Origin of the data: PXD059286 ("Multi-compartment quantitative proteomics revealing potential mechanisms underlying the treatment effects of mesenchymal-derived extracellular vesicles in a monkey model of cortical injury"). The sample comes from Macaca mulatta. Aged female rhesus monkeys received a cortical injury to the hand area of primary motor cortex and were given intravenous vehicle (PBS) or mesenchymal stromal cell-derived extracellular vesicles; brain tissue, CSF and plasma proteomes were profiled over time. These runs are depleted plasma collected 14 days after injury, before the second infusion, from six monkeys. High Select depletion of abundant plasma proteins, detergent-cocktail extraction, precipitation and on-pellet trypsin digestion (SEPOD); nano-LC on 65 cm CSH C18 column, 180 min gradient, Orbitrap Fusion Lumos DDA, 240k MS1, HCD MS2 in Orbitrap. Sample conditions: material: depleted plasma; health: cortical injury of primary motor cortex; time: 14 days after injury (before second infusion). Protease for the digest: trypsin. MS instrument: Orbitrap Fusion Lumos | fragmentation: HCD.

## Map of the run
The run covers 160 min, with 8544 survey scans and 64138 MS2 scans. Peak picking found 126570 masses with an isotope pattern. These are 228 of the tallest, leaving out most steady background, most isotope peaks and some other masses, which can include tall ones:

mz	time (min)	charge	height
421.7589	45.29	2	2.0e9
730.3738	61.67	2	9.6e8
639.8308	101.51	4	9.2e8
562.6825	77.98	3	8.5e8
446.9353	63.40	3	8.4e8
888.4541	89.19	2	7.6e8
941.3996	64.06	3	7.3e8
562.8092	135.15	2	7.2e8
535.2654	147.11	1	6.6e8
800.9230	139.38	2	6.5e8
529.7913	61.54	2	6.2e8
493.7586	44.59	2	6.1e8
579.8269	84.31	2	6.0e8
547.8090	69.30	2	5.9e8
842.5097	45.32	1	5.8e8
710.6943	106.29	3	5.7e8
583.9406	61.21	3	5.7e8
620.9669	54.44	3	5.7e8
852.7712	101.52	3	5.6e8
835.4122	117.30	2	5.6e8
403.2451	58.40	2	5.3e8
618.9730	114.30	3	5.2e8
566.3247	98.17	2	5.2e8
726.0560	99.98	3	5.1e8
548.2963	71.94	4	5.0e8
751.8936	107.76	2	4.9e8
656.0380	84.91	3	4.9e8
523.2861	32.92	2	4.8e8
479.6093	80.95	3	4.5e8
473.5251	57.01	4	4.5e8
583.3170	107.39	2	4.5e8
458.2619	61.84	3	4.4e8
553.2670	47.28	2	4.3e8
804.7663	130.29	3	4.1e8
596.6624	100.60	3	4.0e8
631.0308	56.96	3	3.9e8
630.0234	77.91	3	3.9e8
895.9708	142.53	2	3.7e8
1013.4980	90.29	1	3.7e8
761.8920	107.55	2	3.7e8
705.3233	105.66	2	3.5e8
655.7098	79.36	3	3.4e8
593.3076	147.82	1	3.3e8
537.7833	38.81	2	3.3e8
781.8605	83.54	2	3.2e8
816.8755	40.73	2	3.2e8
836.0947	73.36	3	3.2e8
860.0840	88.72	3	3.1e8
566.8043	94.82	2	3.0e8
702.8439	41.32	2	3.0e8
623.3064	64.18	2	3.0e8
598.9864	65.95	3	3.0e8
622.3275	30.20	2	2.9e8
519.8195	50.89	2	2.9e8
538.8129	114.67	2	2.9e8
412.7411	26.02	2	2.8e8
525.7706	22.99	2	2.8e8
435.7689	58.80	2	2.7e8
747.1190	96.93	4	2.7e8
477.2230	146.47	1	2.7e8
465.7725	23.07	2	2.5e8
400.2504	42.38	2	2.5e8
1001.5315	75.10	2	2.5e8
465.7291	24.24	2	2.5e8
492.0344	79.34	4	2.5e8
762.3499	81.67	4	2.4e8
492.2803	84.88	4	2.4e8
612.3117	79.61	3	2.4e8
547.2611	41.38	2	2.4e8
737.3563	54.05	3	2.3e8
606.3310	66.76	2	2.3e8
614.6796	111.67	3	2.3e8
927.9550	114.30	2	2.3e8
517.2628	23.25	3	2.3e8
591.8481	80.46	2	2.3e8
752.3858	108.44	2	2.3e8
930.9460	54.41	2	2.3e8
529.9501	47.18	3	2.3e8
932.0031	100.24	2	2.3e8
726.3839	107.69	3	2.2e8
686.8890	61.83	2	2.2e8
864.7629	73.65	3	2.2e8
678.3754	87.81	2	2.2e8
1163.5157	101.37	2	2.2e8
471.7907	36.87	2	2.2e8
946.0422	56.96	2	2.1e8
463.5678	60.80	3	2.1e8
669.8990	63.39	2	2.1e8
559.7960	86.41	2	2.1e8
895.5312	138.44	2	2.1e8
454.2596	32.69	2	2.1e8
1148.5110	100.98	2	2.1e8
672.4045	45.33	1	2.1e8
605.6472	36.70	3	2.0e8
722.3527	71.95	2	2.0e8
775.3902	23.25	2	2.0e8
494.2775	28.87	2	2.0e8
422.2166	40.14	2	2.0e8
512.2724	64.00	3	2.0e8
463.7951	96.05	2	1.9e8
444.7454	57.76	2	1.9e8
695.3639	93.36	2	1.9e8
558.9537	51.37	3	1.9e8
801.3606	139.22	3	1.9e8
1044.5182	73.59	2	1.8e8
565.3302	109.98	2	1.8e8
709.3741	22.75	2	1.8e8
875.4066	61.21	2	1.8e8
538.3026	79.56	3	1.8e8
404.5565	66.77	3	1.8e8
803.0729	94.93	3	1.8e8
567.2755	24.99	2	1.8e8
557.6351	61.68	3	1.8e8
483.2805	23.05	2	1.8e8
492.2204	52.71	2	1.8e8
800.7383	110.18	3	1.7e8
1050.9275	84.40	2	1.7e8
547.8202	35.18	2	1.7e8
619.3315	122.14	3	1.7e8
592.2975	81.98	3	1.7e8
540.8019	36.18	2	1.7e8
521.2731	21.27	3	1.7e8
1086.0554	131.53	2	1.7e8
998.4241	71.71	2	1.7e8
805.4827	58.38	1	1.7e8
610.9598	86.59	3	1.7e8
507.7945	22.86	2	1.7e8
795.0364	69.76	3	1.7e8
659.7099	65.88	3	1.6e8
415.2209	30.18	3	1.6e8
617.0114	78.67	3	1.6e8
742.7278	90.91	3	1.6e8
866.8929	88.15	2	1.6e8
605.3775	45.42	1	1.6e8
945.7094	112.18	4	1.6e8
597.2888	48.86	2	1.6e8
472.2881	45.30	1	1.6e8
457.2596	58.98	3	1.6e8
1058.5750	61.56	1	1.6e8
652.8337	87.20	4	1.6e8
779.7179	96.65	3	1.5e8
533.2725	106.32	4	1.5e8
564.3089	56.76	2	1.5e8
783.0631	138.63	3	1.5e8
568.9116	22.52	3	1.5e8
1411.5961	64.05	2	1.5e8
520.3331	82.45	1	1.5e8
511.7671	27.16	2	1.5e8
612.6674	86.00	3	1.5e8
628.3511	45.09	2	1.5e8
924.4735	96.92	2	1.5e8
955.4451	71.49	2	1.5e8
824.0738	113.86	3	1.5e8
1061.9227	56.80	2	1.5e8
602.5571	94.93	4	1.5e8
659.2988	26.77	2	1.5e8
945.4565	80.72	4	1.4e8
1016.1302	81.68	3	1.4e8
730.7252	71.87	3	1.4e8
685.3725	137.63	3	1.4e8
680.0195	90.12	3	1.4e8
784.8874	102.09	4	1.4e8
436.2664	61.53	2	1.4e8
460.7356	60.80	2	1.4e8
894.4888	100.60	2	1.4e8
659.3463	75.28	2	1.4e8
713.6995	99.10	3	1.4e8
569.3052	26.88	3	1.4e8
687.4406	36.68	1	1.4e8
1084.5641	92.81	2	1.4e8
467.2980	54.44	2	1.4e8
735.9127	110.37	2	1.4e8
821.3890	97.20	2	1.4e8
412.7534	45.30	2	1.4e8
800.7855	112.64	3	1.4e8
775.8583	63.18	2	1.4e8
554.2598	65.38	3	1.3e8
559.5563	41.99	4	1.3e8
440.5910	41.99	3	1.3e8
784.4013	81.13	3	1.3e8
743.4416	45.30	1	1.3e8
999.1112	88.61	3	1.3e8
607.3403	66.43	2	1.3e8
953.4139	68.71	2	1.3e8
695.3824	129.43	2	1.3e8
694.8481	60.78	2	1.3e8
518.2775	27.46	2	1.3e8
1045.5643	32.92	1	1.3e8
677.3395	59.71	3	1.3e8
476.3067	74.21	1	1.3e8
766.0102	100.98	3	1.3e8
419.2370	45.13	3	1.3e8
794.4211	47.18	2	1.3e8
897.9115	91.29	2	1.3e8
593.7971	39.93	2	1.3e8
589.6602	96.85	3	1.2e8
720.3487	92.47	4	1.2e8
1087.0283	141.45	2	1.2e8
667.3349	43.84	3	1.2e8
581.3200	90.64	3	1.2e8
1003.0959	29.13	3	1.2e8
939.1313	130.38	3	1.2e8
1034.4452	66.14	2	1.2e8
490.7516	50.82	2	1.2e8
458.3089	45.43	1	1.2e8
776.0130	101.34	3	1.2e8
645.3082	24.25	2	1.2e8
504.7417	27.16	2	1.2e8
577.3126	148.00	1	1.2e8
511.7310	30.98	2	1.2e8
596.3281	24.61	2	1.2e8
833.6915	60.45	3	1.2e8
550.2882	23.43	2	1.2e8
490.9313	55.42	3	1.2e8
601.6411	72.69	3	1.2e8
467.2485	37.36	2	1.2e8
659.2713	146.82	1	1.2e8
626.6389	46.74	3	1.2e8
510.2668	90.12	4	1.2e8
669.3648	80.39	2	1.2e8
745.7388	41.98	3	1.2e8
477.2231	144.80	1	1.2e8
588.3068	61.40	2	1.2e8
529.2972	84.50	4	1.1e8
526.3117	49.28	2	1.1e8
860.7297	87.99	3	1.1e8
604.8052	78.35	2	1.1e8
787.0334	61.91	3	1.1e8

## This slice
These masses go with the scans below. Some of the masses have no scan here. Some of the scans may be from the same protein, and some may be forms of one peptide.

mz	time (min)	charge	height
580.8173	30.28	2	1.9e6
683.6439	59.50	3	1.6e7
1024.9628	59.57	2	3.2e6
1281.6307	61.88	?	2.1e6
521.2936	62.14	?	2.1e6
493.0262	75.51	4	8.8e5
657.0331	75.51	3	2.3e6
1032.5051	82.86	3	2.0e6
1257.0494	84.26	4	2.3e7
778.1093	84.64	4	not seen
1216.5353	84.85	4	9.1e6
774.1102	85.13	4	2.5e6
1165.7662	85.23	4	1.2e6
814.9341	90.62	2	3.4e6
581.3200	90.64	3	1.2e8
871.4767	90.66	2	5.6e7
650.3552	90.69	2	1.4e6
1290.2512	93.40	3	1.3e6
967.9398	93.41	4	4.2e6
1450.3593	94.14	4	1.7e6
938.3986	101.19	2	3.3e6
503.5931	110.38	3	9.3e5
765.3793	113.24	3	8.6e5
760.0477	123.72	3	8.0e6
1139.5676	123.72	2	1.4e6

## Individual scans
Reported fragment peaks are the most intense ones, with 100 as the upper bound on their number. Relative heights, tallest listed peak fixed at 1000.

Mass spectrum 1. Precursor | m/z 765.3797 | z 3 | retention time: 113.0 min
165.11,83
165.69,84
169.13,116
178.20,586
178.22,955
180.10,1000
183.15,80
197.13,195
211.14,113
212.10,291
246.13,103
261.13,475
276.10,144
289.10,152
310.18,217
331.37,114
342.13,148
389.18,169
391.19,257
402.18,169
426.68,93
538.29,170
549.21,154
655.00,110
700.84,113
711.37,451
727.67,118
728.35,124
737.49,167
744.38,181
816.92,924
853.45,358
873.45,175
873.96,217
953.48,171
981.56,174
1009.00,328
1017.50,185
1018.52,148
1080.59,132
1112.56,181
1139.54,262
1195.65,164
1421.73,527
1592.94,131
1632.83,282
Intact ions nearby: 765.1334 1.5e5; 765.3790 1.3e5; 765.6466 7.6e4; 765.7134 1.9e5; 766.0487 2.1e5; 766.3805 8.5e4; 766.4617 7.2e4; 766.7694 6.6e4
Fragment assignments:
y2: 310.18
y4: 538.29
y7: 853.45
y10: 1195.65
y12: 1421.73
y12 2+: 711.37
y14: 1632.83
y14 2+: 816.92
y15 2+: 873.45
y16 2+: 953.48
y17 2+: 1017.50
b2: 261.13
b3: 389.18
b4: 549.21
y17-NH3 2+: 1009.00
b2-CH4SO: 197.13
internal-LP-CO: 183.15
internal-LP: 211.14
internal-PN: 212.10
internal-M(ox)Q: 276.10
internal-QC(cam): 289.10
internal-PED: 342.13
internal-QC(cam)L: 402.18
y15 2+ 13C: 873.96
Likeliest peptide: LM(ox)QC(cam)LPNPEDVKMALEVYK (99%)

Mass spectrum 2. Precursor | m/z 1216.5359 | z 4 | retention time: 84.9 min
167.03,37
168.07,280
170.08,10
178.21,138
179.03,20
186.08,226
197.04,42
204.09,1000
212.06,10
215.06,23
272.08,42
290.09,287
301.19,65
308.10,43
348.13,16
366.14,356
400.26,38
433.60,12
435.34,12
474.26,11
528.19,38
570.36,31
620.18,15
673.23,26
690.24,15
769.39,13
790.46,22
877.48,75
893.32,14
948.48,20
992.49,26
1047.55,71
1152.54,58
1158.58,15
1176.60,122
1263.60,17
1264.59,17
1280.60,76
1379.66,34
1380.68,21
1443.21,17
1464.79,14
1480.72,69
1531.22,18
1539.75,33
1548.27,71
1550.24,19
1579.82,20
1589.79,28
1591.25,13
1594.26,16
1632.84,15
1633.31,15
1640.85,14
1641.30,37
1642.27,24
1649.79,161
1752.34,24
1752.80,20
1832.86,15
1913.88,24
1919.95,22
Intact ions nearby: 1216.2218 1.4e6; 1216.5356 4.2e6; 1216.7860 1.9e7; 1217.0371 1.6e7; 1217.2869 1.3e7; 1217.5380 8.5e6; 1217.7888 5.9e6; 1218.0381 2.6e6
Fragment assignments:
y3: 301.19
y4: 400.26
y6: 570.36
y8: 790.46
y9: 877.48
y10: 992.49
y11: 1152.54
y12: 1280.60
y13: 1379.66
y14: 1480.72
y18: 1919.95
b8: 948.48
b9: 1047.55
b10: 1176.60
b10-H2O: 1158.58
HexNAc-2H2O: 168.07
HexNAc-H2O: 186.08
HexNAc: 204.09
NeuGc-H2O: 290.09
NeuGc: 308.10
HexHexNAc: 366.14
Hex2HexNAc: 528.19
Y0 2+: 1548.27
Y1 2+: 1649.79
Likeliest peptide: LSVDKNQYVEPEN(HexNAc4Hex4NeuGc1)VTVQC(cam)DSGYGIVGPK (90%)

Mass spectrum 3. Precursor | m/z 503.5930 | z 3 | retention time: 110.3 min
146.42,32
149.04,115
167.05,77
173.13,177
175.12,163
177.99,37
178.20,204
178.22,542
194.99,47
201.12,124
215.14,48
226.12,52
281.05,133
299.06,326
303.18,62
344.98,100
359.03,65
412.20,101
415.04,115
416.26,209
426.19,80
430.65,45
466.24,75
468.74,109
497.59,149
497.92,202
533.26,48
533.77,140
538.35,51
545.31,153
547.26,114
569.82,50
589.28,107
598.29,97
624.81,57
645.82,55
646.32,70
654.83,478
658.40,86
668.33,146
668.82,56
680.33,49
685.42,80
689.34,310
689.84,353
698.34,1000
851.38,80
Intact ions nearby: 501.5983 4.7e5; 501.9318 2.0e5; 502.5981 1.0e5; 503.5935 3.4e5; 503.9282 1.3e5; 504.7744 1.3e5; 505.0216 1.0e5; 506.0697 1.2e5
Fragment assignments:
y1: 175.12
y2: 303.18
y3: 416.26
y4: 545.31
y8 2+: 533.77
y9 2+: 598.29
y10 2+: 654.83
y11 2+: 698.34
b2: 201.12
b7: 851.38
y9-H2O 2+: 589.28
y10-H2O 2+: 645.82
y11-H2O 2+: 689.34
y11-NH3 2+: 689.84
a2: 173.13
precursor-H2O 3+: 497.59
precursor-NH3 3+: 497.92
y10-H2O 2+ 13C: 646.32
Likeliest peptide: LSLEIEQLELQR and a calcium ion in place of two protons (+37.947 Da), position not fixed by the fragments (90%)

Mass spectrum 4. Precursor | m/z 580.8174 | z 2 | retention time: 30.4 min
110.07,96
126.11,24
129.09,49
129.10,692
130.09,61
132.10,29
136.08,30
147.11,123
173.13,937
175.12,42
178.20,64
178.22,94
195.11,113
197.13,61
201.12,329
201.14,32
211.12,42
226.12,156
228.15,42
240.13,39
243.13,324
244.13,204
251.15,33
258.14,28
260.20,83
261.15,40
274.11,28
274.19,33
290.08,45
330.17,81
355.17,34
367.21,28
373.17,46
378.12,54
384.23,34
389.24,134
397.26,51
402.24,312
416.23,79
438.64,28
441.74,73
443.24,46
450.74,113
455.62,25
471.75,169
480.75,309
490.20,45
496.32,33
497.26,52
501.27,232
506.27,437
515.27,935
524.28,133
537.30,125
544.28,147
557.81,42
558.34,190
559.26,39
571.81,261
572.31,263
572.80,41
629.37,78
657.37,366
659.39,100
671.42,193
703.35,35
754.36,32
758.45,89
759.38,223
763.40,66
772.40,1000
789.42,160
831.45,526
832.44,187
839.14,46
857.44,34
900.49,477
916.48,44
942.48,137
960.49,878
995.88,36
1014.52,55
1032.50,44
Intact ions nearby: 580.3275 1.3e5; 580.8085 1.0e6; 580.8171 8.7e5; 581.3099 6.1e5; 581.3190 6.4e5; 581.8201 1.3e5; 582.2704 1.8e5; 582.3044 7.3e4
Fragment assignments:
y1: 132.10
y2: 261.15
y3: 389.24
b2: 228.15
b4: 443.24
b5: 544.28
b6: 657.37
b7: 772.40
b8: 900.49
b9 2+: 515.27
y2-H2O: 243.13
y8-NH3: 916.48
b2-NH3: 211.12
b8-H2O 2+: 441.74
b9-H2O 2+: 506.27
a6: 629.37
precursor-H2O 2+: 571.81
precursor-NH3 2+: 572.31
internal-DKE: 373.17
Likeliest peptide: ARQSTLDKEL (99%)
Probable co-eluting peptide: SLEC(cam)LRPGTK (2+), giving y1 147.11, b2 201.12, b3 330.17, y4 402.24, b4 490.20, y5 558.34, y6 671.42, b6 759.38, y7 831.45, y8 960.49

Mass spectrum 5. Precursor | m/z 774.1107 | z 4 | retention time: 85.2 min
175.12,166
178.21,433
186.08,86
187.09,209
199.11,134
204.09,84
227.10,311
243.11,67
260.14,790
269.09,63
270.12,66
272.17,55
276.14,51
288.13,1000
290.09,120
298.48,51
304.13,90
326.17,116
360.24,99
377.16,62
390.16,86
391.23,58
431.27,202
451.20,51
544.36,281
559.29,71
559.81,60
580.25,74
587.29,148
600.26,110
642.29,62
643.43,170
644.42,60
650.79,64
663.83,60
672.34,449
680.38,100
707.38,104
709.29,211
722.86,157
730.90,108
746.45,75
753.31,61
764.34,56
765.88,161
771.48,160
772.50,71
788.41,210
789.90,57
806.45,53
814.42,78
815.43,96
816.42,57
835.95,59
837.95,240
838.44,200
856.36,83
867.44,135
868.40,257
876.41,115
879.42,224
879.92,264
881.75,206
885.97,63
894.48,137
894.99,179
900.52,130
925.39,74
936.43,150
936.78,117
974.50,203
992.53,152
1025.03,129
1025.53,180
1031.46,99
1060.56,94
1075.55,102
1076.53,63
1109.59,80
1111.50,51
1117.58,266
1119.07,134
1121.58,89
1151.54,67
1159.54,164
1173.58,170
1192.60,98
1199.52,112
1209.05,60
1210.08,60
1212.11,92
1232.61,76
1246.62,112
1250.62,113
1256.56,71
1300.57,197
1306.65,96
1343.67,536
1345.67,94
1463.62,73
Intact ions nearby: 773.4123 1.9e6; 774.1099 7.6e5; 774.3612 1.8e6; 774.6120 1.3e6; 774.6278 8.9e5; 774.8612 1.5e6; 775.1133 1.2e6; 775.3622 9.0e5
Fragment assignments:
y1: 175.12
y3: 360.24
y4: 431.27
y5: 544.36
y6: 643.43
y7: 771.48
y8: 900.52
y9: 1060.56
y10: 1117.58
y10 2+: 559.29
y11: 1246.62
y12: 1343.67
y12 2+: 672.34
y13 2+: 722.86
y19 2+: 1159.54
y22 3+: 881.75
b2: 288.13
b3: 451.20
y12-NH3 2+: 663.83
y15-H2O 2+: 879.42
b2-H2O: 270.12
b10-H2O: 1300.57
b10-H2O 2+: 650.79
a2: 260.14
internal-TP: 199.11
internal-PE: 227.10
internal-PEV: 326.17
internal-YPE: 390.16
y15-H2O 2+ 13C: 879.92
Likeliest peptide: TWYPEVPRC(cam)EW(ox)ETPEGC(cam)EQVLAGKR (60%); alternatively TWYPEVP(ox)RC(cam)EWETPEGC(cam)EQVLAGKR (10%); alternatively TWYP(ox)EVPRC(cam)EWETPEGC(cam)EQVLAGKR (5%); alternatively other (25%)
Localization is not certain.

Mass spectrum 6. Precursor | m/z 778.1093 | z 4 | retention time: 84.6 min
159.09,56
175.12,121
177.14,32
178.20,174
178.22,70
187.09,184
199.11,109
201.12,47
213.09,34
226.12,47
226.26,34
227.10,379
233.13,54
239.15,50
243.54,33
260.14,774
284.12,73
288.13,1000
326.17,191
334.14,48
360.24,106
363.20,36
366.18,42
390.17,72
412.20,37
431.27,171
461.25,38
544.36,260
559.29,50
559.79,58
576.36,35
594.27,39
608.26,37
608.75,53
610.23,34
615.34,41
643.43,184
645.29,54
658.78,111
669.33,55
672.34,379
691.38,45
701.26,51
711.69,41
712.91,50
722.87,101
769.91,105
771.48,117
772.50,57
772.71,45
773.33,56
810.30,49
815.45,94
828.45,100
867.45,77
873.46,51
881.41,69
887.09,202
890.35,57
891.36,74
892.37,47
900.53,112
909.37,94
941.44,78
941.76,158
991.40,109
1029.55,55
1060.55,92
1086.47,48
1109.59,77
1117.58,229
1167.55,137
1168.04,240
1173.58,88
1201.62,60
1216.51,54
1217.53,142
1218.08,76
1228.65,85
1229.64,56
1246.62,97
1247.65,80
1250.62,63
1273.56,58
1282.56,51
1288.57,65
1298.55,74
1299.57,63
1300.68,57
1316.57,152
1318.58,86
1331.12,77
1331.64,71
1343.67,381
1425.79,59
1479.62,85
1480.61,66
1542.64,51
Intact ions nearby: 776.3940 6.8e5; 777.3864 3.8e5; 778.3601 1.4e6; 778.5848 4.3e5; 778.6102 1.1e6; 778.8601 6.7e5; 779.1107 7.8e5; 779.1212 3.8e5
Fragment assignments:
y1: 175.12
y3: 360.24
y4: 431.27
y5: 544.36
y6: 643.43
y7: 771.48
y8: 900.53
y9: 1060.55
y10: 1117.58
y10 2+: 559.29
y11: 1246.62
y12: 1343.67
y12 2+: 672.34
y13 2+: 722.87
y19 2+: 1167.55
y22 3+: 887.09
y23 3+: 941.44
b2: 288.13
b10: 1318.58
a2: 260.14
internal-TP: 199.11
internal-PE: 227.10
internal-PEG: 284.12
internal-PEV: 326.17
internal-YPE: 390.17
Imm-W: 159.09
y10 2+ 13C: 559.79
y19 2+ 13C: 1168.04
Likeliest peptide: TWYPEVPRC(cam)EW(diox)ETPEGC(cam)EQVLAGKR (85%); alternatively other (15%)

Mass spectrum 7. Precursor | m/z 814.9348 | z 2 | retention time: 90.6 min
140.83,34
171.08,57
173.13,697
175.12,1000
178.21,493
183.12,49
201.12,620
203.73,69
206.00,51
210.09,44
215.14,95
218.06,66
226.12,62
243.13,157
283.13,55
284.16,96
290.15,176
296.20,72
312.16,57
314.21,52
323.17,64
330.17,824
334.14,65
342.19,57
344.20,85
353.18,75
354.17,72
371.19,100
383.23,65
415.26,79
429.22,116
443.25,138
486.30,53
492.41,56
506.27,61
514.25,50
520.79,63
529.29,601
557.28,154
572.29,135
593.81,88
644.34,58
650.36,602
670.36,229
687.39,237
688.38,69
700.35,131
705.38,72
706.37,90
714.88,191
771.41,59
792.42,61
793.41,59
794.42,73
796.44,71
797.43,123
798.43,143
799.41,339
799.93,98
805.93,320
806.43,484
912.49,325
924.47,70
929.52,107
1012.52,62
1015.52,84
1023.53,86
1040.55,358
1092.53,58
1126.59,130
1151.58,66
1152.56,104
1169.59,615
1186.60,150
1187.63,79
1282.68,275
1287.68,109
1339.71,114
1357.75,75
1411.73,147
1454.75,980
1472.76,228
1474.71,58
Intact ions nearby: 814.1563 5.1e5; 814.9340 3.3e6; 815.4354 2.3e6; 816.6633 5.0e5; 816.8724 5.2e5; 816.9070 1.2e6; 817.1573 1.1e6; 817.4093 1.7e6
Fragment assignments:
y1: 175.12
y2: 290.15
y5: 687.39
y7: 929.52
y8 2+: 529.29
y9: 1186.60
y9 2+: 593.81
y10 2+: 650.36
y11 2+: 714.88
y12 2+: 771.41
b2: 201.12
b3: 330.17
b4: 443.25
b5: 572.29
b6: 700.35
b11: 1339.71
b11 2+: 670.36
b12: 1454.75
y3-NH3: 429.22
y4-NH3: 557.28
y6-H2O: 798.43
y6-NH3: 799.41
y7-NH3: 912.49
y8-NH3: 1040.55
y8-NH3 2+: 520.79
y9-NH3: 1169.59
y10-NH3: 1282.68
y11-NH3: 1411.73
y11-NH3 2+: 706.37
b2-H2O: 183.12
b3-H2O: 312.16
b8-H2O: 924.47
a2: 173.13
a4: 415.26
precursor-H2O 2+: 805.93
precursor-NH3 2+: 806.43
internal-LE-CO: 215.14
internal-LE: 243.13
internal-IEQ-H2O: 353.18
internal-IEQ: 371.19
Likeliest peptide: SLEIEQLELQRDR (99%)

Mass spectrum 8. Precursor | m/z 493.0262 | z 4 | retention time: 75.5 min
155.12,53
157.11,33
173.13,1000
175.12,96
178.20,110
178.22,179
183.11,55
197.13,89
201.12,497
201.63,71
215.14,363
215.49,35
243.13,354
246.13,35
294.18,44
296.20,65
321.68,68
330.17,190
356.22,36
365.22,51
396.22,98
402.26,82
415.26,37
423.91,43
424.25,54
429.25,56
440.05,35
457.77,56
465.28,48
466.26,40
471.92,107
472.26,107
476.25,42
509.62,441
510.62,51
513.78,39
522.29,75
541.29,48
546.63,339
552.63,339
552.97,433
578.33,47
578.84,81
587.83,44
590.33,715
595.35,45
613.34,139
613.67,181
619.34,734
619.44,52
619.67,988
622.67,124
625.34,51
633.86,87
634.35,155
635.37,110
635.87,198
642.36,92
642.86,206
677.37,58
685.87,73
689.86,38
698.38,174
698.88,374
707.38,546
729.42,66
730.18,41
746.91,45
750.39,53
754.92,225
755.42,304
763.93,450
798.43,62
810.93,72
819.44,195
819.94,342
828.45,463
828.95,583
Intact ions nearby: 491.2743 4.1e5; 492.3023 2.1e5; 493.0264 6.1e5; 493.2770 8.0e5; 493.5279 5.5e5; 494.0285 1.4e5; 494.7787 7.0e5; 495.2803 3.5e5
Compared with scan 3, this peptide measures about 460.32 Da heavier. Recurring here: scan 3's b2 and y1. Moved by the same mass, divided by the ion's charge: scan 3's y8 2+ to 763.93 (y12 2+ here), y9 2+ to 828.45 (y13 2+ here).
Fragment assignments:
y1: 175.12
y3: 402.26
y3 2+: 201.63
y7 2+: 457.77
y8 2+: 522.29
y9 2+: 578.84
y10 2+: 642.86
y11 2+: 707.38
y11 3+: 471.92
y12 2+: 763.93
y12 3+: 509.62
y13 2+: 828.45
y13 3+: 552.63
y14 3+: 590.33
y15 3+: 619.34
b2: 201.12
y1-H2O: 157.11
y8-NH3 2+: 513.78
y10-H2O 2+: 633.86
y10-NH3 2+: 634.35
y11-H2O 2+: 698.38
y12-H2O 2+: 754.92
y12-NH3 2+: 755.42
y13-H2O 2+: 819.44
y13-NH3 2+: 819.94
b2-H2O: 183.11
b3-H2O: 296.20
a2: 173.13
internal-LE-CO: 215.14
internal-LE: 243.13
internal-SLE: 330.17
internal-LEI: 356.22
y11 3+ 13C: 472.26
y13 3+ 13C: 552.97
y15 3+ 13C: 619.67
y13 2+ 13C: 828.95
Likeliest peptide: LSLEIEQLELQRDRAR (99%)

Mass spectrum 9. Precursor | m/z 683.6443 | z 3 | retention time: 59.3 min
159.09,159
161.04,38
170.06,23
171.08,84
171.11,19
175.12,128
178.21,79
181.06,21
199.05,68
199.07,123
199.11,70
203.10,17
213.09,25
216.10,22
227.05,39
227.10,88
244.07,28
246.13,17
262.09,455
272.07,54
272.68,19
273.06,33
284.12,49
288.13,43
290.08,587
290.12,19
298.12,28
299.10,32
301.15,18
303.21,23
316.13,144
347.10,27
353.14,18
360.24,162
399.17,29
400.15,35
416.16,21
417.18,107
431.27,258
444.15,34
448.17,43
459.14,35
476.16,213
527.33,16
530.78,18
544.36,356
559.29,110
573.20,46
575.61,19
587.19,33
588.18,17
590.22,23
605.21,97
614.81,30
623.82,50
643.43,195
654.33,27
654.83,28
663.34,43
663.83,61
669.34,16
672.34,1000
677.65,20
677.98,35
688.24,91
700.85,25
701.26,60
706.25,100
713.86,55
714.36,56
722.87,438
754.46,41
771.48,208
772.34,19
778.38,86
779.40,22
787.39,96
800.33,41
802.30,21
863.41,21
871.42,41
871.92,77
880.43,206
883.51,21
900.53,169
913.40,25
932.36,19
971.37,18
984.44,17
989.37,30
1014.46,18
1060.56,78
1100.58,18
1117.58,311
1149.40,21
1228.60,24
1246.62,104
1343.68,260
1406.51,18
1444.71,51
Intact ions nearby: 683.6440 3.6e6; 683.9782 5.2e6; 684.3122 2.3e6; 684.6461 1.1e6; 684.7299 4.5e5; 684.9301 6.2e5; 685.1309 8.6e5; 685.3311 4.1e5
Against scan 6, this peptide measures about 1060.50 Da lighter. Shared peaks include that scan's y8, y9, y10, y10 2+, y11, y12, y12 2+ and y13 2+.
Fragment assignments:
y1: 175.12
y2: 303.21
y3: 360.24
y4: 431.27
y5: 544.36
y5 2+: 272.68
y6: 643.43
y7: 771.48
y8: 900.53
y9: 1060.56
y9 2+: 530.78
y10: 1117.58
y10 2+: 559.29
y11: 1246.62
y11 2+: 623.82
y12: 1343.68
y12 2+: 672.34
y13: 1444.71
y13 2+: 722.87
y14 2+: 787.39
y15 2+: 880.43
b2: 290.08
b3: 476.16
b4: 605.21
b5: 706.25
b7: 932.36
b8: 989.37
b9: 1149.40
b11: 1406.51
y5-NH3: 527.33
y7-NH3: 754.46
y8-NH3: 883.51
y11-H2O 2+: 614.81
y12-H2O 2+: 663.34
y12-NH3 2+: 663.83
y13-H2O 2+: 713.86
y14-H2O 2+: 778.38
y15-H2O 2+: 871.42
y15-NH3 2+: 871.92
b2-H2O: 272.07
b4-H2O: 587.19
b5-H2O: 688.24
b8-H2O: 971.37
a2: 262.09
a3: 448.17
internal-TP-CO: 171.11
internal-TP: 199.11
internal-PE: 227.10
internal-PEG: 284.12
internal-EW-CO: 288.13
internal-EW-H2O: 298.12
internal-EW: 316.13
internal-EGC(cam): 347.10
internal-WET-H2O: 399.17
internal-WET: 417.18
internal-PEGC(cam): 444.15
internal-PEGC(cam)E: 573.20
internal-PEGC(cam)EQ: 701.26
Imm-W: 159.09
y13-H2O 2+ 13C: 714.36
Likeliest peptide: C(cam)EWETPEGC(cam)EQVLAGKR (99%)

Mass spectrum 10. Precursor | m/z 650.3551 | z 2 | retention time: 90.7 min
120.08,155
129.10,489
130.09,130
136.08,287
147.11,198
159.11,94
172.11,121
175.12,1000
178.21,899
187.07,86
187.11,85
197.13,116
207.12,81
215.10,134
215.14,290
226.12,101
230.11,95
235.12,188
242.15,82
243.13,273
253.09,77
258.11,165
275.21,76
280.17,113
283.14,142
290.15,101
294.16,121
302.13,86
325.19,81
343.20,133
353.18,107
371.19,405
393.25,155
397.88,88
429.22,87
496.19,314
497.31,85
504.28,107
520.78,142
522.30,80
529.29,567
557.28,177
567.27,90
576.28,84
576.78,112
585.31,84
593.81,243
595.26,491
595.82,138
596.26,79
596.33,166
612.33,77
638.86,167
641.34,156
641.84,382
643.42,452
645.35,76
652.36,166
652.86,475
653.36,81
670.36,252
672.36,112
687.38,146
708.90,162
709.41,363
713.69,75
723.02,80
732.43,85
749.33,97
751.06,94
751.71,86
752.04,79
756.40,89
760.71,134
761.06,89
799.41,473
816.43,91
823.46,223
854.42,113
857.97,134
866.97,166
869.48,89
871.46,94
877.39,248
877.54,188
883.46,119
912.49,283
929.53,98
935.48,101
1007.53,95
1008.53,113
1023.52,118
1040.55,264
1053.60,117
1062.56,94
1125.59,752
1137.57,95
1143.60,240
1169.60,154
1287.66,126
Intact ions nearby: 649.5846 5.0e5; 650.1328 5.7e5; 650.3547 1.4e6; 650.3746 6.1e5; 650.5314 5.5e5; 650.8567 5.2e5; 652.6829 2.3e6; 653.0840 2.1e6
Relative to scan 7, this peptide measures about 329.16 Da lighter. The peaks in common include that scan's y1, y2, y7, y8 2+ and y9 2+. Shifted by that mass: scan 7's b5 to 243.13 (b2 here), b6 to 371.19 (b3 here), b12 to 1125.59 (b9 here).
Fragment assignments:
y1: 175.12
y2: 290.15
y6: 816.43
y7: 929.53
y8 2+: 529.29
y9 2+: 593.81
b2: 243.13
b3: 371.19
b9: 1125.59
y3-NH3: 429.22
y4-NH3: 557.28
y5-NH3: 670.36
y6-NH3: 799.41
y7-NH3: 912.49
y8-NH3: 1040.55
y8-NH3 2+: 520.78
y9-NH3: 1169.60
b3-H2O: 353.18
a2: 215.14
a3: 343.20
precursor-H2O 2+: 641.34
precursor-NH3 2+: 641.84
Likeliest peptide: IEQLELQRDR (99%)

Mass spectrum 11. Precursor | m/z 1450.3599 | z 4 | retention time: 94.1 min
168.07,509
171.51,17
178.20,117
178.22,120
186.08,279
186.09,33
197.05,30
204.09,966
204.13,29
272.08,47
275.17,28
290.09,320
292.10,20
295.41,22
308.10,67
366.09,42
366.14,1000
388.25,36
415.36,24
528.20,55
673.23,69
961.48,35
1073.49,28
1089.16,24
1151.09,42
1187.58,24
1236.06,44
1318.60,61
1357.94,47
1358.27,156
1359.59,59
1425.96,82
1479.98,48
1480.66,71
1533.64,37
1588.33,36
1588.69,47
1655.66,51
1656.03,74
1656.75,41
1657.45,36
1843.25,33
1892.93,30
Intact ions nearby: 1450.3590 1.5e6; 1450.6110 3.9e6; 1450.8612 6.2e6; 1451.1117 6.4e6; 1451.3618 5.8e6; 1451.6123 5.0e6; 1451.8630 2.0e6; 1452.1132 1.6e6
Fragment assignments: no ion series assigned
Likeliest peptide: no reliable match

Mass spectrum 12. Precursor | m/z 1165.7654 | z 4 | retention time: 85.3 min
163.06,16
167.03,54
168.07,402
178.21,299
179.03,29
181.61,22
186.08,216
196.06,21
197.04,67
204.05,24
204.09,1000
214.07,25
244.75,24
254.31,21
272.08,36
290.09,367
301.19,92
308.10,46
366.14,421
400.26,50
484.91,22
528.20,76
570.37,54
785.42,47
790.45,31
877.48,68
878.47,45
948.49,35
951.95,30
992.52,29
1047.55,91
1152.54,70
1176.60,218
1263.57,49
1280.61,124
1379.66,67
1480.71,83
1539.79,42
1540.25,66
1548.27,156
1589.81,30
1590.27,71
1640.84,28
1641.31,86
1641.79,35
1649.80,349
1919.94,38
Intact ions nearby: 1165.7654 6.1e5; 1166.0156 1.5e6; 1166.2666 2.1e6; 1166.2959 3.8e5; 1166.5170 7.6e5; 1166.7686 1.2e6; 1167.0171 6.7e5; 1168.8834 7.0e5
Fragment assignments:
y3: 301.19
y4: 400.26
y6: 570.37
y8: 790.45
y9: 877.48
y10: 992.52
y11: 1152.54
y12: 1280.61
y13: 1379.66
y14: 1480.71
y18: 1919.94
b7: 785.42
b8: 948.49
b9: 1047.55
b10: 1176.60
b22 2+: 1263.57
y18-NH3 2+: 951.95
HexNAc-2H2O: 168.07
HexNAc-H2O: 186.08
HexNAc: 204.09
NeuGc-H2O: 290.09
NeuGc: 308.10
HexHexNAc: 366.14
Hex2HexNAc: 528.20
Y0 2+: 1548.27
Y1 2+: 1649.80
Likeliest peptide: LSVDKNQYVEPEN(HexNAc3Hex4NeuGc1)VTVQC(cam)DSGYGIVGPK (90%)

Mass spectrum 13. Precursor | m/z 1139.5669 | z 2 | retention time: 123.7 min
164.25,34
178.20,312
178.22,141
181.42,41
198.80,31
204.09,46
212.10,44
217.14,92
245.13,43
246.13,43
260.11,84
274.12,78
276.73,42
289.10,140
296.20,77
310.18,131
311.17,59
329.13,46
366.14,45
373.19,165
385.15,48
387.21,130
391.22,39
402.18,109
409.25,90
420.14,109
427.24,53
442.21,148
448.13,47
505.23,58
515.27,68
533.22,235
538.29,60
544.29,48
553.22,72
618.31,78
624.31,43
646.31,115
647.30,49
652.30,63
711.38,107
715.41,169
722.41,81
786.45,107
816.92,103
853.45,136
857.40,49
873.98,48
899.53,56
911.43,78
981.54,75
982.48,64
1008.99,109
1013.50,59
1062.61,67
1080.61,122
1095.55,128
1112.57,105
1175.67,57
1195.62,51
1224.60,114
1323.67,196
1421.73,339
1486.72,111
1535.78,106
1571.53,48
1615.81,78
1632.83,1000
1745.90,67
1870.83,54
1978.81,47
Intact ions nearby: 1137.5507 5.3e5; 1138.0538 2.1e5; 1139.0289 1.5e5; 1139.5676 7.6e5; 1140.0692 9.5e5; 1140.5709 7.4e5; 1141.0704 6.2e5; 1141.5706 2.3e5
Relative to scan 1, this peptide measures about 16.00 Da lighter. Recurring here: that scan's y2, y4, y7, y10, y12, y12 2+, y14 and y14 2+. Moved by the same mass: scan 1's b2 to 245.13, b3 to 373.19, b4 to 533.22.
Fragment assignments:
y2: 310.18
y3: 409.25
y4: 538.29
y6: 722.41
y7: 853.45
y8: 981.54
y9: 1080.61
y10: 1195.62
y12: 1421.73
y12 2+: 711.38
y13: 1535.78
y14: 1632.83
y14 2+: 816.92
y15: 1745.90
b2: 245.13
b3: 373.19
b4: 533.22
b5: 646.31
b7: 857.40
y9-H2O: 1062.61
y14-NH3: 1615.81
y17-NH3 2+: 1008.99
a2: 217.14
a4: 505.23
a5: 618.31
internal-PN: 212.10
internal-C(cam)L-CO: 246.13
internal-MQ: 260.11
internal-C(cam)L: 274.12
internal-QC(cam): 289.10
internal-QC(cam)L: 402.18
internal-MQC(cam): 420.14
internal-PNPED: 553.22
internal-PNPEDV: 652.30
Likeliest peptide: LMQC(cam)LPNPEDVKMALEVYK (99%)

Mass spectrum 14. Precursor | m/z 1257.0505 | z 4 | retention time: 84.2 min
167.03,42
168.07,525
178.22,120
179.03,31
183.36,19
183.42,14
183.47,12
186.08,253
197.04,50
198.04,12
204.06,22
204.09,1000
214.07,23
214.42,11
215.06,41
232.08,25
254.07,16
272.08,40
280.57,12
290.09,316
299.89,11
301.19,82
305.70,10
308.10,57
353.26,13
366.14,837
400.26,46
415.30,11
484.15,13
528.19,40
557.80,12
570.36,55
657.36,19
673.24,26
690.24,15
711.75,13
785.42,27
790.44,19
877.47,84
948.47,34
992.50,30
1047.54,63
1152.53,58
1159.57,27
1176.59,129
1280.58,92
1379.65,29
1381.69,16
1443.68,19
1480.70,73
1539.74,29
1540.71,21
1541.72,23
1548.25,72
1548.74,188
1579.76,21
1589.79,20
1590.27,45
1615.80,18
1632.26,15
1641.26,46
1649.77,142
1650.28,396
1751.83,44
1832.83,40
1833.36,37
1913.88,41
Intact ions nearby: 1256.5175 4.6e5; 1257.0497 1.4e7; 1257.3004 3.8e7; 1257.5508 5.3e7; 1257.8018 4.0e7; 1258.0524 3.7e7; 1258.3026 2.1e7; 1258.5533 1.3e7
Fragment assignments:
y3: 301.19
y4: 400.26
y6: 570.36
y8: 790.44
y9: 877.47
y10: 992.50
y11: 1152.53
y12: 1280.58
y13: 1379.65
y14: 1480.70
y15: 1579.76
b6: 657.36
b7: 785.42
b8: 948.47
b9: 1047.54
b10: 1176.59
b14: 1615.80
b10-NH3: 1159.57
HexNAc-2H2O: 168.07
HexNAc-H2O: 186.08
HexNAc: 204.09
NeuGc-H2O: 290.09
NeuGc: 308.10
HexHexNAc: 366.14
Hex2HexNAc: 528.19
Y0 2+: 1548.25
Y1 2+: 1649.77
Y0 2+ 13C: 1548.74
Y1 2+ 13C: 1650.28
Likeliest peptide: LSVDKNQYVEPEN(HexNAc4Hex5NeuGc1)VTVQC(cam)DSGYGIVGPK (90%)

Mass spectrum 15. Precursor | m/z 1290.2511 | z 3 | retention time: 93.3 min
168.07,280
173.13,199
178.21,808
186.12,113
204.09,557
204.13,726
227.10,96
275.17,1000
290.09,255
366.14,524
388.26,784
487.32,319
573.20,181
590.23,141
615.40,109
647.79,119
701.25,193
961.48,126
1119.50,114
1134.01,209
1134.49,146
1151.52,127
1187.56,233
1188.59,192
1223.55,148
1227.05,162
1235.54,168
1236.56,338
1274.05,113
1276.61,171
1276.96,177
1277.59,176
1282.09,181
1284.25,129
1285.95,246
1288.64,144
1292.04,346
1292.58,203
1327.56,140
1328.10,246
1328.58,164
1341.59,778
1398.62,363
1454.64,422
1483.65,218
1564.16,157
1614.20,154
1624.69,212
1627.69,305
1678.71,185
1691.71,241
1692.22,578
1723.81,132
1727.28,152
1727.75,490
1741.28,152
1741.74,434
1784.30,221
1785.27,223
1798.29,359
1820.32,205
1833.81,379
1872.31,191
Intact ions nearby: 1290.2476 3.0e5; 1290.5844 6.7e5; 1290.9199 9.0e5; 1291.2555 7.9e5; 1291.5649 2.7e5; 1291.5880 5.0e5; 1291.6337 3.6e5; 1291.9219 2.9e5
Fragment assignments:
y2: 204.13
y3: 275.17
y4: 388.26
y5: 487.32
y9: 961.48
y11: 1187.56
y12: 1288.64
y29 2+: 1784.30
y30 3+: 1223.55
b10: 1235.54
b11: 1398.62
b13: 1624.69
b14: 1723.81
b21 2+: 1341.59
b23 2+: 1454.64
b26 2+: 1627.69
b27 2+: 1691.71
b28 2+: 1741.28
y2-H2O: 186.12
y21-H2O 2+: 1227.05
a2: 173.13
precursor-H2O 3+: 1284.25
internal-PEGC(cam)E: 573.20
b27 2+ 13C: 1692.22
Likeliest peptide: SITC(cam)SENRTWYPEVPRC(cam)EWETPEGC(cam)EQVLAGK (90%)

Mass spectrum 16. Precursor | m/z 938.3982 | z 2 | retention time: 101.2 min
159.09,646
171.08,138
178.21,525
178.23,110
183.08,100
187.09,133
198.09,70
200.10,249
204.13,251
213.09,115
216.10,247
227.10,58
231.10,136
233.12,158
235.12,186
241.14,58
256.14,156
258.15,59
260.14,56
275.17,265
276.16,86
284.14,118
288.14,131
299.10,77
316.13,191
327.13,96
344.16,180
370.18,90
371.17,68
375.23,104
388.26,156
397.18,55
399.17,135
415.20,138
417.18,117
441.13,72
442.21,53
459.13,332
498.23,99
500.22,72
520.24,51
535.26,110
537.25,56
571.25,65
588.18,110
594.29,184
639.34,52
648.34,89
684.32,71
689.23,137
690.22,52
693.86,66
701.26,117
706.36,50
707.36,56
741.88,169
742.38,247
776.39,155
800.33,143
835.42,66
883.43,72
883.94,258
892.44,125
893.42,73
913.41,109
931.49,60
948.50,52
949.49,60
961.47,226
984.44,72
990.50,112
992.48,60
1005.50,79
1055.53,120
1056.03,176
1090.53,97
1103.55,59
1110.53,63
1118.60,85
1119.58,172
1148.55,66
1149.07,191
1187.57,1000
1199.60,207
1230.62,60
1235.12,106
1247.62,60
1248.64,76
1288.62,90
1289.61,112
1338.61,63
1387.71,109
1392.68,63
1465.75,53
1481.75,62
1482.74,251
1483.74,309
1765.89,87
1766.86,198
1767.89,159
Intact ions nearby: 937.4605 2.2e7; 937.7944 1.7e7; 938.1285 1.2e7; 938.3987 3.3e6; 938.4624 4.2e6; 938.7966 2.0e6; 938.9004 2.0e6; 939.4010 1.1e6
Against scan 15, the neutral mass is about 1992.95 Da lighter. The peaks in common include that scan's y2, y3, y4, y9, y11 and y12.
Fragment assignments:
y2: 204.13
y3: 275.17
y4: 388.26
y9: 961.47
y10: 1090.53
y11: 1187.57
y11 2+: 594.29
y12: 1288.62
b3: 459.13
b4: 588.18
b5: 689.23
y3-NH3: 258.15
y10-NH3 2+: 537.25
b3-H2O: 441.13
internal-WET: 417.18
internal-PEGC(cam)EQ: 701.26
Imm-W: 159.09
Likeliest peptide: C(pyrocam)EWETPEGC(cam)EQVLAGK (70%); alternatively other (30%)

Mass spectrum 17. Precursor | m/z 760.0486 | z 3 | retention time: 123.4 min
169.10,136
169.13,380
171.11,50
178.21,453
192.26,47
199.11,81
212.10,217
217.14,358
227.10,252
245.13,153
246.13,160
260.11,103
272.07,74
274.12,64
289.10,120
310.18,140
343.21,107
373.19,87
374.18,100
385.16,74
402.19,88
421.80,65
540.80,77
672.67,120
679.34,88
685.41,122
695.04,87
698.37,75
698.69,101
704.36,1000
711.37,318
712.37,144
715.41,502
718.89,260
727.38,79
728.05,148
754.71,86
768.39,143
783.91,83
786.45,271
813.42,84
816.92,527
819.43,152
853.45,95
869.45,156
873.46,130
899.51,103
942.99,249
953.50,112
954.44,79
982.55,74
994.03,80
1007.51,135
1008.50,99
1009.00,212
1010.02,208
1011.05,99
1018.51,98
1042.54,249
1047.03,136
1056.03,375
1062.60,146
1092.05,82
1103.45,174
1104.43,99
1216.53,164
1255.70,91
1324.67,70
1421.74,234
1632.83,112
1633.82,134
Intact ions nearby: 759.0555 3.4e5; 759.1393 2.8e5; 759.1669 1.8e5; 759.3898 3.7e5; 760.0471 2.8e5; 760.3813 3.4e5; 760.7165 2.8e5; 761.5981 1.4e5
Same neutral mass as scan 13, at another charge and at about the same time. The peaks in common include scan 13's b2, b3, y2, y7, y12, y12 2+, y14 and y14 2+.
Fragment assignments:
y2: 310.18
y7: 853.45
y9 2+: 540.80
y11: 1324.67
y12: 1421.74
y12 2+: 711.37
y13 2+: 768.39
y14: 1632.83
y14 2+: 816.92
y15 2+: 873.46
b2: 245.13
b3: 373.19
b8: 954.44
y9-H2O: 1062.60
y17-H2O 2+: 1008.50
y17-NH3 2+: 1009.00
a2: 217.14
y14 13C: 1633.82
Likeliest peptide: LMQC(cam)LPNPEDVKMALEVYK (99%)

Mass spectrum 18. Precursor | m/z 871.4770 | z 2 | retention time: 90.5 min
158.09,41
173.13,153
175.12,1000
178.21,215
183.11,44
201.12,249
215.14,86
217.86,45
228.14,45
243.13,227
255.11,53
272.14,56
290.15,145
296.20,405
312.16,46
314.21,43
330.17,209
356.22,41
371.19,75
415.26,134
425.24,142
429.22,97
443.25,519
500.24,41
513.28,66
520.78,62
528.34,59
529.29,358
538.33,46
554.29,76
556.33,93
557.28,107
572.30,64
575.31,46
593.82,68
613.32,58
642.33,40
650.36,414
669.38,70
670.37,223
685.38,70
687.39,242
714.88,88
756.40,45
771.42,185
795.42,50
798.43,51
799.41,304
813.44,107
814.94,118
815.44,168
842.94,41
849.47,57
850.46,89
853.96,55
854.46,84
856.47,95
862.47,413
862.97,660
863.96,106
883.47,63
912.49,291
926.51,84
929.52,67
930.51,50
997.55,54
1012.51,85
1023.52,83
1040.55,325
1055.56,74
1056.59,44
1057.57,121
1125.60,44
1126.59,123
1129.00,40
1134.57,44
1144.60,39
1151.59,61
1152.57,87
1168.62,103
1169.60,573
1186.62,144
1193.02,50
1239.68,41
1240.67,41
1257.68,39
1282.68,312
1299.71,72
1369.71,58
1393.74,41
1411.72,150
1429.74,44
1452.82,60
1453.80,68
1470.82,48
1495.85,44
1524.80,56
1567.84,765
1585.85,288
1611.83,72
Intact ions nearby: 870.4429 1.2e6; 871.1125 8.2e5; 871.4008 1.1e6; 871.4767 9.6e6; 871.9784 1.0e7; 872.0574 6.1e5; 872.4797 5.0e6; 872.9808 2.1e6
Relative to scan 7, the neutral mass is about 113.08 Da heavier. Shared peaks include that scan's y5, y7, y8 2+, y9, y9 2+, y10 2+, y11 2+ and y12 2+. Moved by the same mass: that scan's b2 to 314.21 (b3 here), b3 to 443.25 (b4 here), b4 to 556.33 (b5 here), b5 to 685.38 (b6 here), b6 to 813.44 (b7 here).
Fragment assignments:
y1: 175.12
y2: 290.15
y5: 687.39
y7: 929.52
y8: 1057.57
y8 2+: 529.29
y9: 1186.62
y9 2+: 593.82
y10: 1299.71
y10 2+: 650.36
y11 2+: 714.88
y12 2+: 771.42
y13 2+: 814.94
b2: 201.12
b3: 314.21
b4: 443.25
b5: 556.33
b6: 685.38
b7: 813.44
b8: 926.51
b9: 1055.56
b12: 1452.82
b13: 1567.84
y1-NH3: 158.09
y2-H2O: 272.14
y3-NH3: 429.22
y4-NH3: 557.28
y5-H2O: 669.38
y5-NH3: 670.37
y6-H2O: 798.43
y6-NH3: 799.41
y7-NH3: 912.49
y8-NH3: 1040.55
y8-NH3 2+: 520.78
y9-H2O: 1168.62
y9-NH3: 1169.60
y10-NH3: 1282.68
y11-NH3: 1411.72
y12-NH3: 1524.80
y13-NH3: 1611.83
b2-H2O: 183.11
b3-H2O: 296.20
b4-H2O: 425.24
b5-H2O: 538.33
b7-H2O: 795.42
a2: 173.13
a4: 415.26
a5: 528.34
precursor-H2O 2+: 862.47
precursor-NH3 2+: 862.97
internal-LE-CO: 215.14
internal-LE: 243.13
internal-SLE-H2O: 312.16
internal-SLE: 330.17
internal-LEI: 356.22
internal-IEQ: 371.19
internal-EIEQ: 500.24
internal-LQRD: 513.28
y13 2+ 13C: 815.44
Likeliest peptide: LSLEIEQLELQRDR (99%)

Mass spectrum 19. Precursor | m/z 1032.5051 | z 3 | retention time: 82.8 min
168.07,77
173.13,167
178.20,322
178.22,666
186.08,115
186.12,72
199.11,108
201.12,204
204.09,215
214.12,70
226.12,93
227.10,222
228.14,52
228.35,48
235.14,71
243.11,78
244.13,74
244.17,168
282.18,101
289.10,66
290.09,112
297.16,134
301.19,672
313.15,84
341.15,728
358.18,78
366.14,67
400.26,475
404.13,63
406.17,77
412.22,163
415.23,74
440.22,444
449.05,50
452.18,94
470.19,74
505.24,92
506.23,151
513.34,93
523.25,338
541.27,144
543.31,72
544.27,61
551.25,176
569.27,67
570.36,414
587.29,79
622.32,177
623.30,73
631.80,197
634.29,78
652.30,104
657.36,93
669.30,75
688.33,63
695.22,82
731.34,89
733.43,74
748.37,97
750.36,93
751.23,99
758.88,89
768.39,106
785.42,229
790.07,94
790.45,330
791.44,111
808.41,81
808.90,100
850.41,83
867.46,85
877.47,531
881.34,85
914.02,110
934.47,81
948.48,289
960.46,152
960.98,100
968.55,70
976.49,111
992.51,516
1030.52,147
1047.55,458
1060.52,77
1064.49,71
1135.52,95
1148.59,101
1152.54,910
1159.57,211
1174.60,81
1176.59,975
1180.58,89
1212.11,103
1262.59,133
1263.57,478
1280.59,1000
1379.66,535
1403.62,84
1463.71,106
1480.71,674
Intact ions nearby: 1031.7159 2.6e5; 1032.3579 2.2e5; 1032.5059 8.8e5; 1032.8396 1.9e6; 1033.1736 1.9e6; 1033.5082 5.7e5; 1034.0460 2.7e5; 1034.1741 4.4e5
Fragment assignments:
y2: 244.17
y3: 301.19
y4: 400.26
y5: 513.34
y6: 570.36
y7: 733.43
y8: 790.45
y9: 877.47
y10: 992.51
y11: 1152.54
y12: 1280.59
y13: 1379.66
y14: 1480.71
y18 2+: 960.46
b2: 201.12
b4: 415.23
b5: 543.31
b6: 657.36
b7: 785.42
b8: 948.48
b9: 1047.55
b10: 1176.59
b13 2+: 758.88
b14 2+: 808.41
b22 2+: 1263.57
y11-NH3: 1135.52
y12-H2O: 1262.59
y12-H2O 2+: 631.80
b3-H2O: 282.18
b7-NH3: 768.39
b9-NH3: 1030.52
b10-NH3: 1159.57
b13-NH3 2+: 750.36
b15-NH3 2+: 850.41
a2: 173.13
internal-NV-CO: 186.12
internal-EP-CO: 199.11
internal-NV: 214.12
internal-EP: 227.10
internal-VQ: 228.14
internal-NQ: 243.11
internal-DK: 244.13
internal-QC(cam): 289.10
internal-PEN: 341.15
internal-DKN: 358.18
internal-NQY: 406.17
internal-PENV: 440.22
internal-EPEN: 470.19
internal-NQYV: 505.24
Likeliest peptide: LSVDKNQYVEPENVTVQC(cam)DSGYGIVGPK (99%)

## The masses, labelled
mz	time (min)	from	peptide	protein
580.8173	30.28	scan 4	ARQSTLDKEL	C4b-binding protein alpha chain (G7MEQ0)
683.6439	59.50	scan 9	C(cam)EWETPEGC(cam)EQVLAGKR	C4b-binding protein alpha chain (G7MEQ0)
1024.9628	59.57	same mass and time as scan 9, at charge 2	C(cam)EWETPEGC(cam)EQVLAGKR	C4b-binding protein alpha chain (G7MEQ0)
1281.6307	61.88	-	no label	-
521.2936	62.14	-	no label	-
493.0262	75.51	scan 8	LSLEIEQLELQRDRAR	C4b-binding protein alpha chain (G7MEQ0)
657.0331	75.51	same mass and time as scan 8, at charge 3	LSLEIEQLELQRDRAR	C4b-binding protein alpha chain (G7MEQ0)
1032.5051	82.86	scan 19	LSVDKNQYVEPENVTVQC(cam)DSGYGIVGPK	C4b-binding protein alpha chain (G7MEQ0)
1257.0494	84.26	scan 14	LSVDKNQYVEPEN(HexNAc4Hex5NeuGc1)VTVQC(cam)DSGYGIVGPK	C4b-binding protein alpha chain (G7MEQ0)
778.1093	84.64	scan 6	TWYPEVPRC(cam)EW(diox)ETPEGC(cam)EQVLAGKR	C4b-binding protein alpha chain (G7MEQ0)
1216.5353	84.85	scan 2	LSVDKNQYVEPEN(HexNAc4Hex4NeuGc1)VTVQC(cam)DSGYGIVGPK	C4b-binding protein alpha chain (G7MEQ0)
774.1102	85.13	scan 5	TWYPEVPRC(cam)EW(ox)ETPEGC(cam)EQVLAGKR (uncertain)	C4b-binding protein alpha chain (G7MEQ0), if the peptide is right
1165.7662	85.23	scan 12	LSVDKNQYVEPEN(HexNAc3Hex4NeuGc1)VTVQC(cam)DSGYGIVGPK	C4b-binding protein alpha chain (G7MEQ0)
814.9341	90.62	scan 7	SLEIEQLELQRDR	C4b-binding protein alpha chain (G7MEQ0)
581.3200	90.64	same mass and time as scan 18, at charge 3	LSLEIEQLELQRDR	C4b-binding protein alpha chain (G7MEQ0)
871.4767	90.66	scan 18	LSLEIEQLELQRDR	C4b-binding protein alpha chain (G7MEQ0)
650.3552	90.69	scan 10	IEQLELQRDR	C4b-binding protein alpha chain (G7MEQ0)
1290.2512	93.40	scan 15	SITC(cam)SENRTWYPEVPRC(cam)EWETPEGC(cam)EQVLAGK	C4b-binding protein alpha chain (G7MEQ0)
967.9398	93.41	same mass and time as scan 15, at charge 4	SITC(cam)SENRTWYPEVPRC(cam)EWETPEGC(cam)EQVLAGK	C4b-binding protein alpha chain (G7MEQ0)
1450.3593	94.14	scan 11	no label	-
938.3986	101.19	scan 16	C(pyrocam)EWETPEGC(cam)EQVLAGK (uncertain)	C4b-binding protein alpha chain (G7MEQ0), if the peptide is right
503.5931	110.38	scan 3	LSLEIEQLELQR with a calcium ion in place of two protons (+37.947 Da); the site is not settled	C4b-binding protein alpha chain (G7MEQ0)
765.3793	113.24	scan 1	LM(ox)QC(cam)LPNPEDVKMALEVYK	C4b-binding protein alpha chain (G7MEQ0)
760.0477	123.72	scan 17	LMQC(cam)LPNPEDVKMALEVYK	C4b-binding protein alpha chain (G7MEQ0)
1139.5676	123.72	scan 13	LMQC(cam)LPNPEDVKMALEVYK	C4b-binding protein alpha chain (G7MEQ0)

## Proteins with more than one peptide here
- Scans 1, 2, 3, 4, 6, 7, 8, 9, 10, 12, 13, 14, 15, 17, 18 and 19: 11 peptides of C4b-binding protein alpha chain (EGK_01711, G7MEQ0). These scans cover residues 567-670 of its 670 residues. Scans 5 and 16 may belong here too.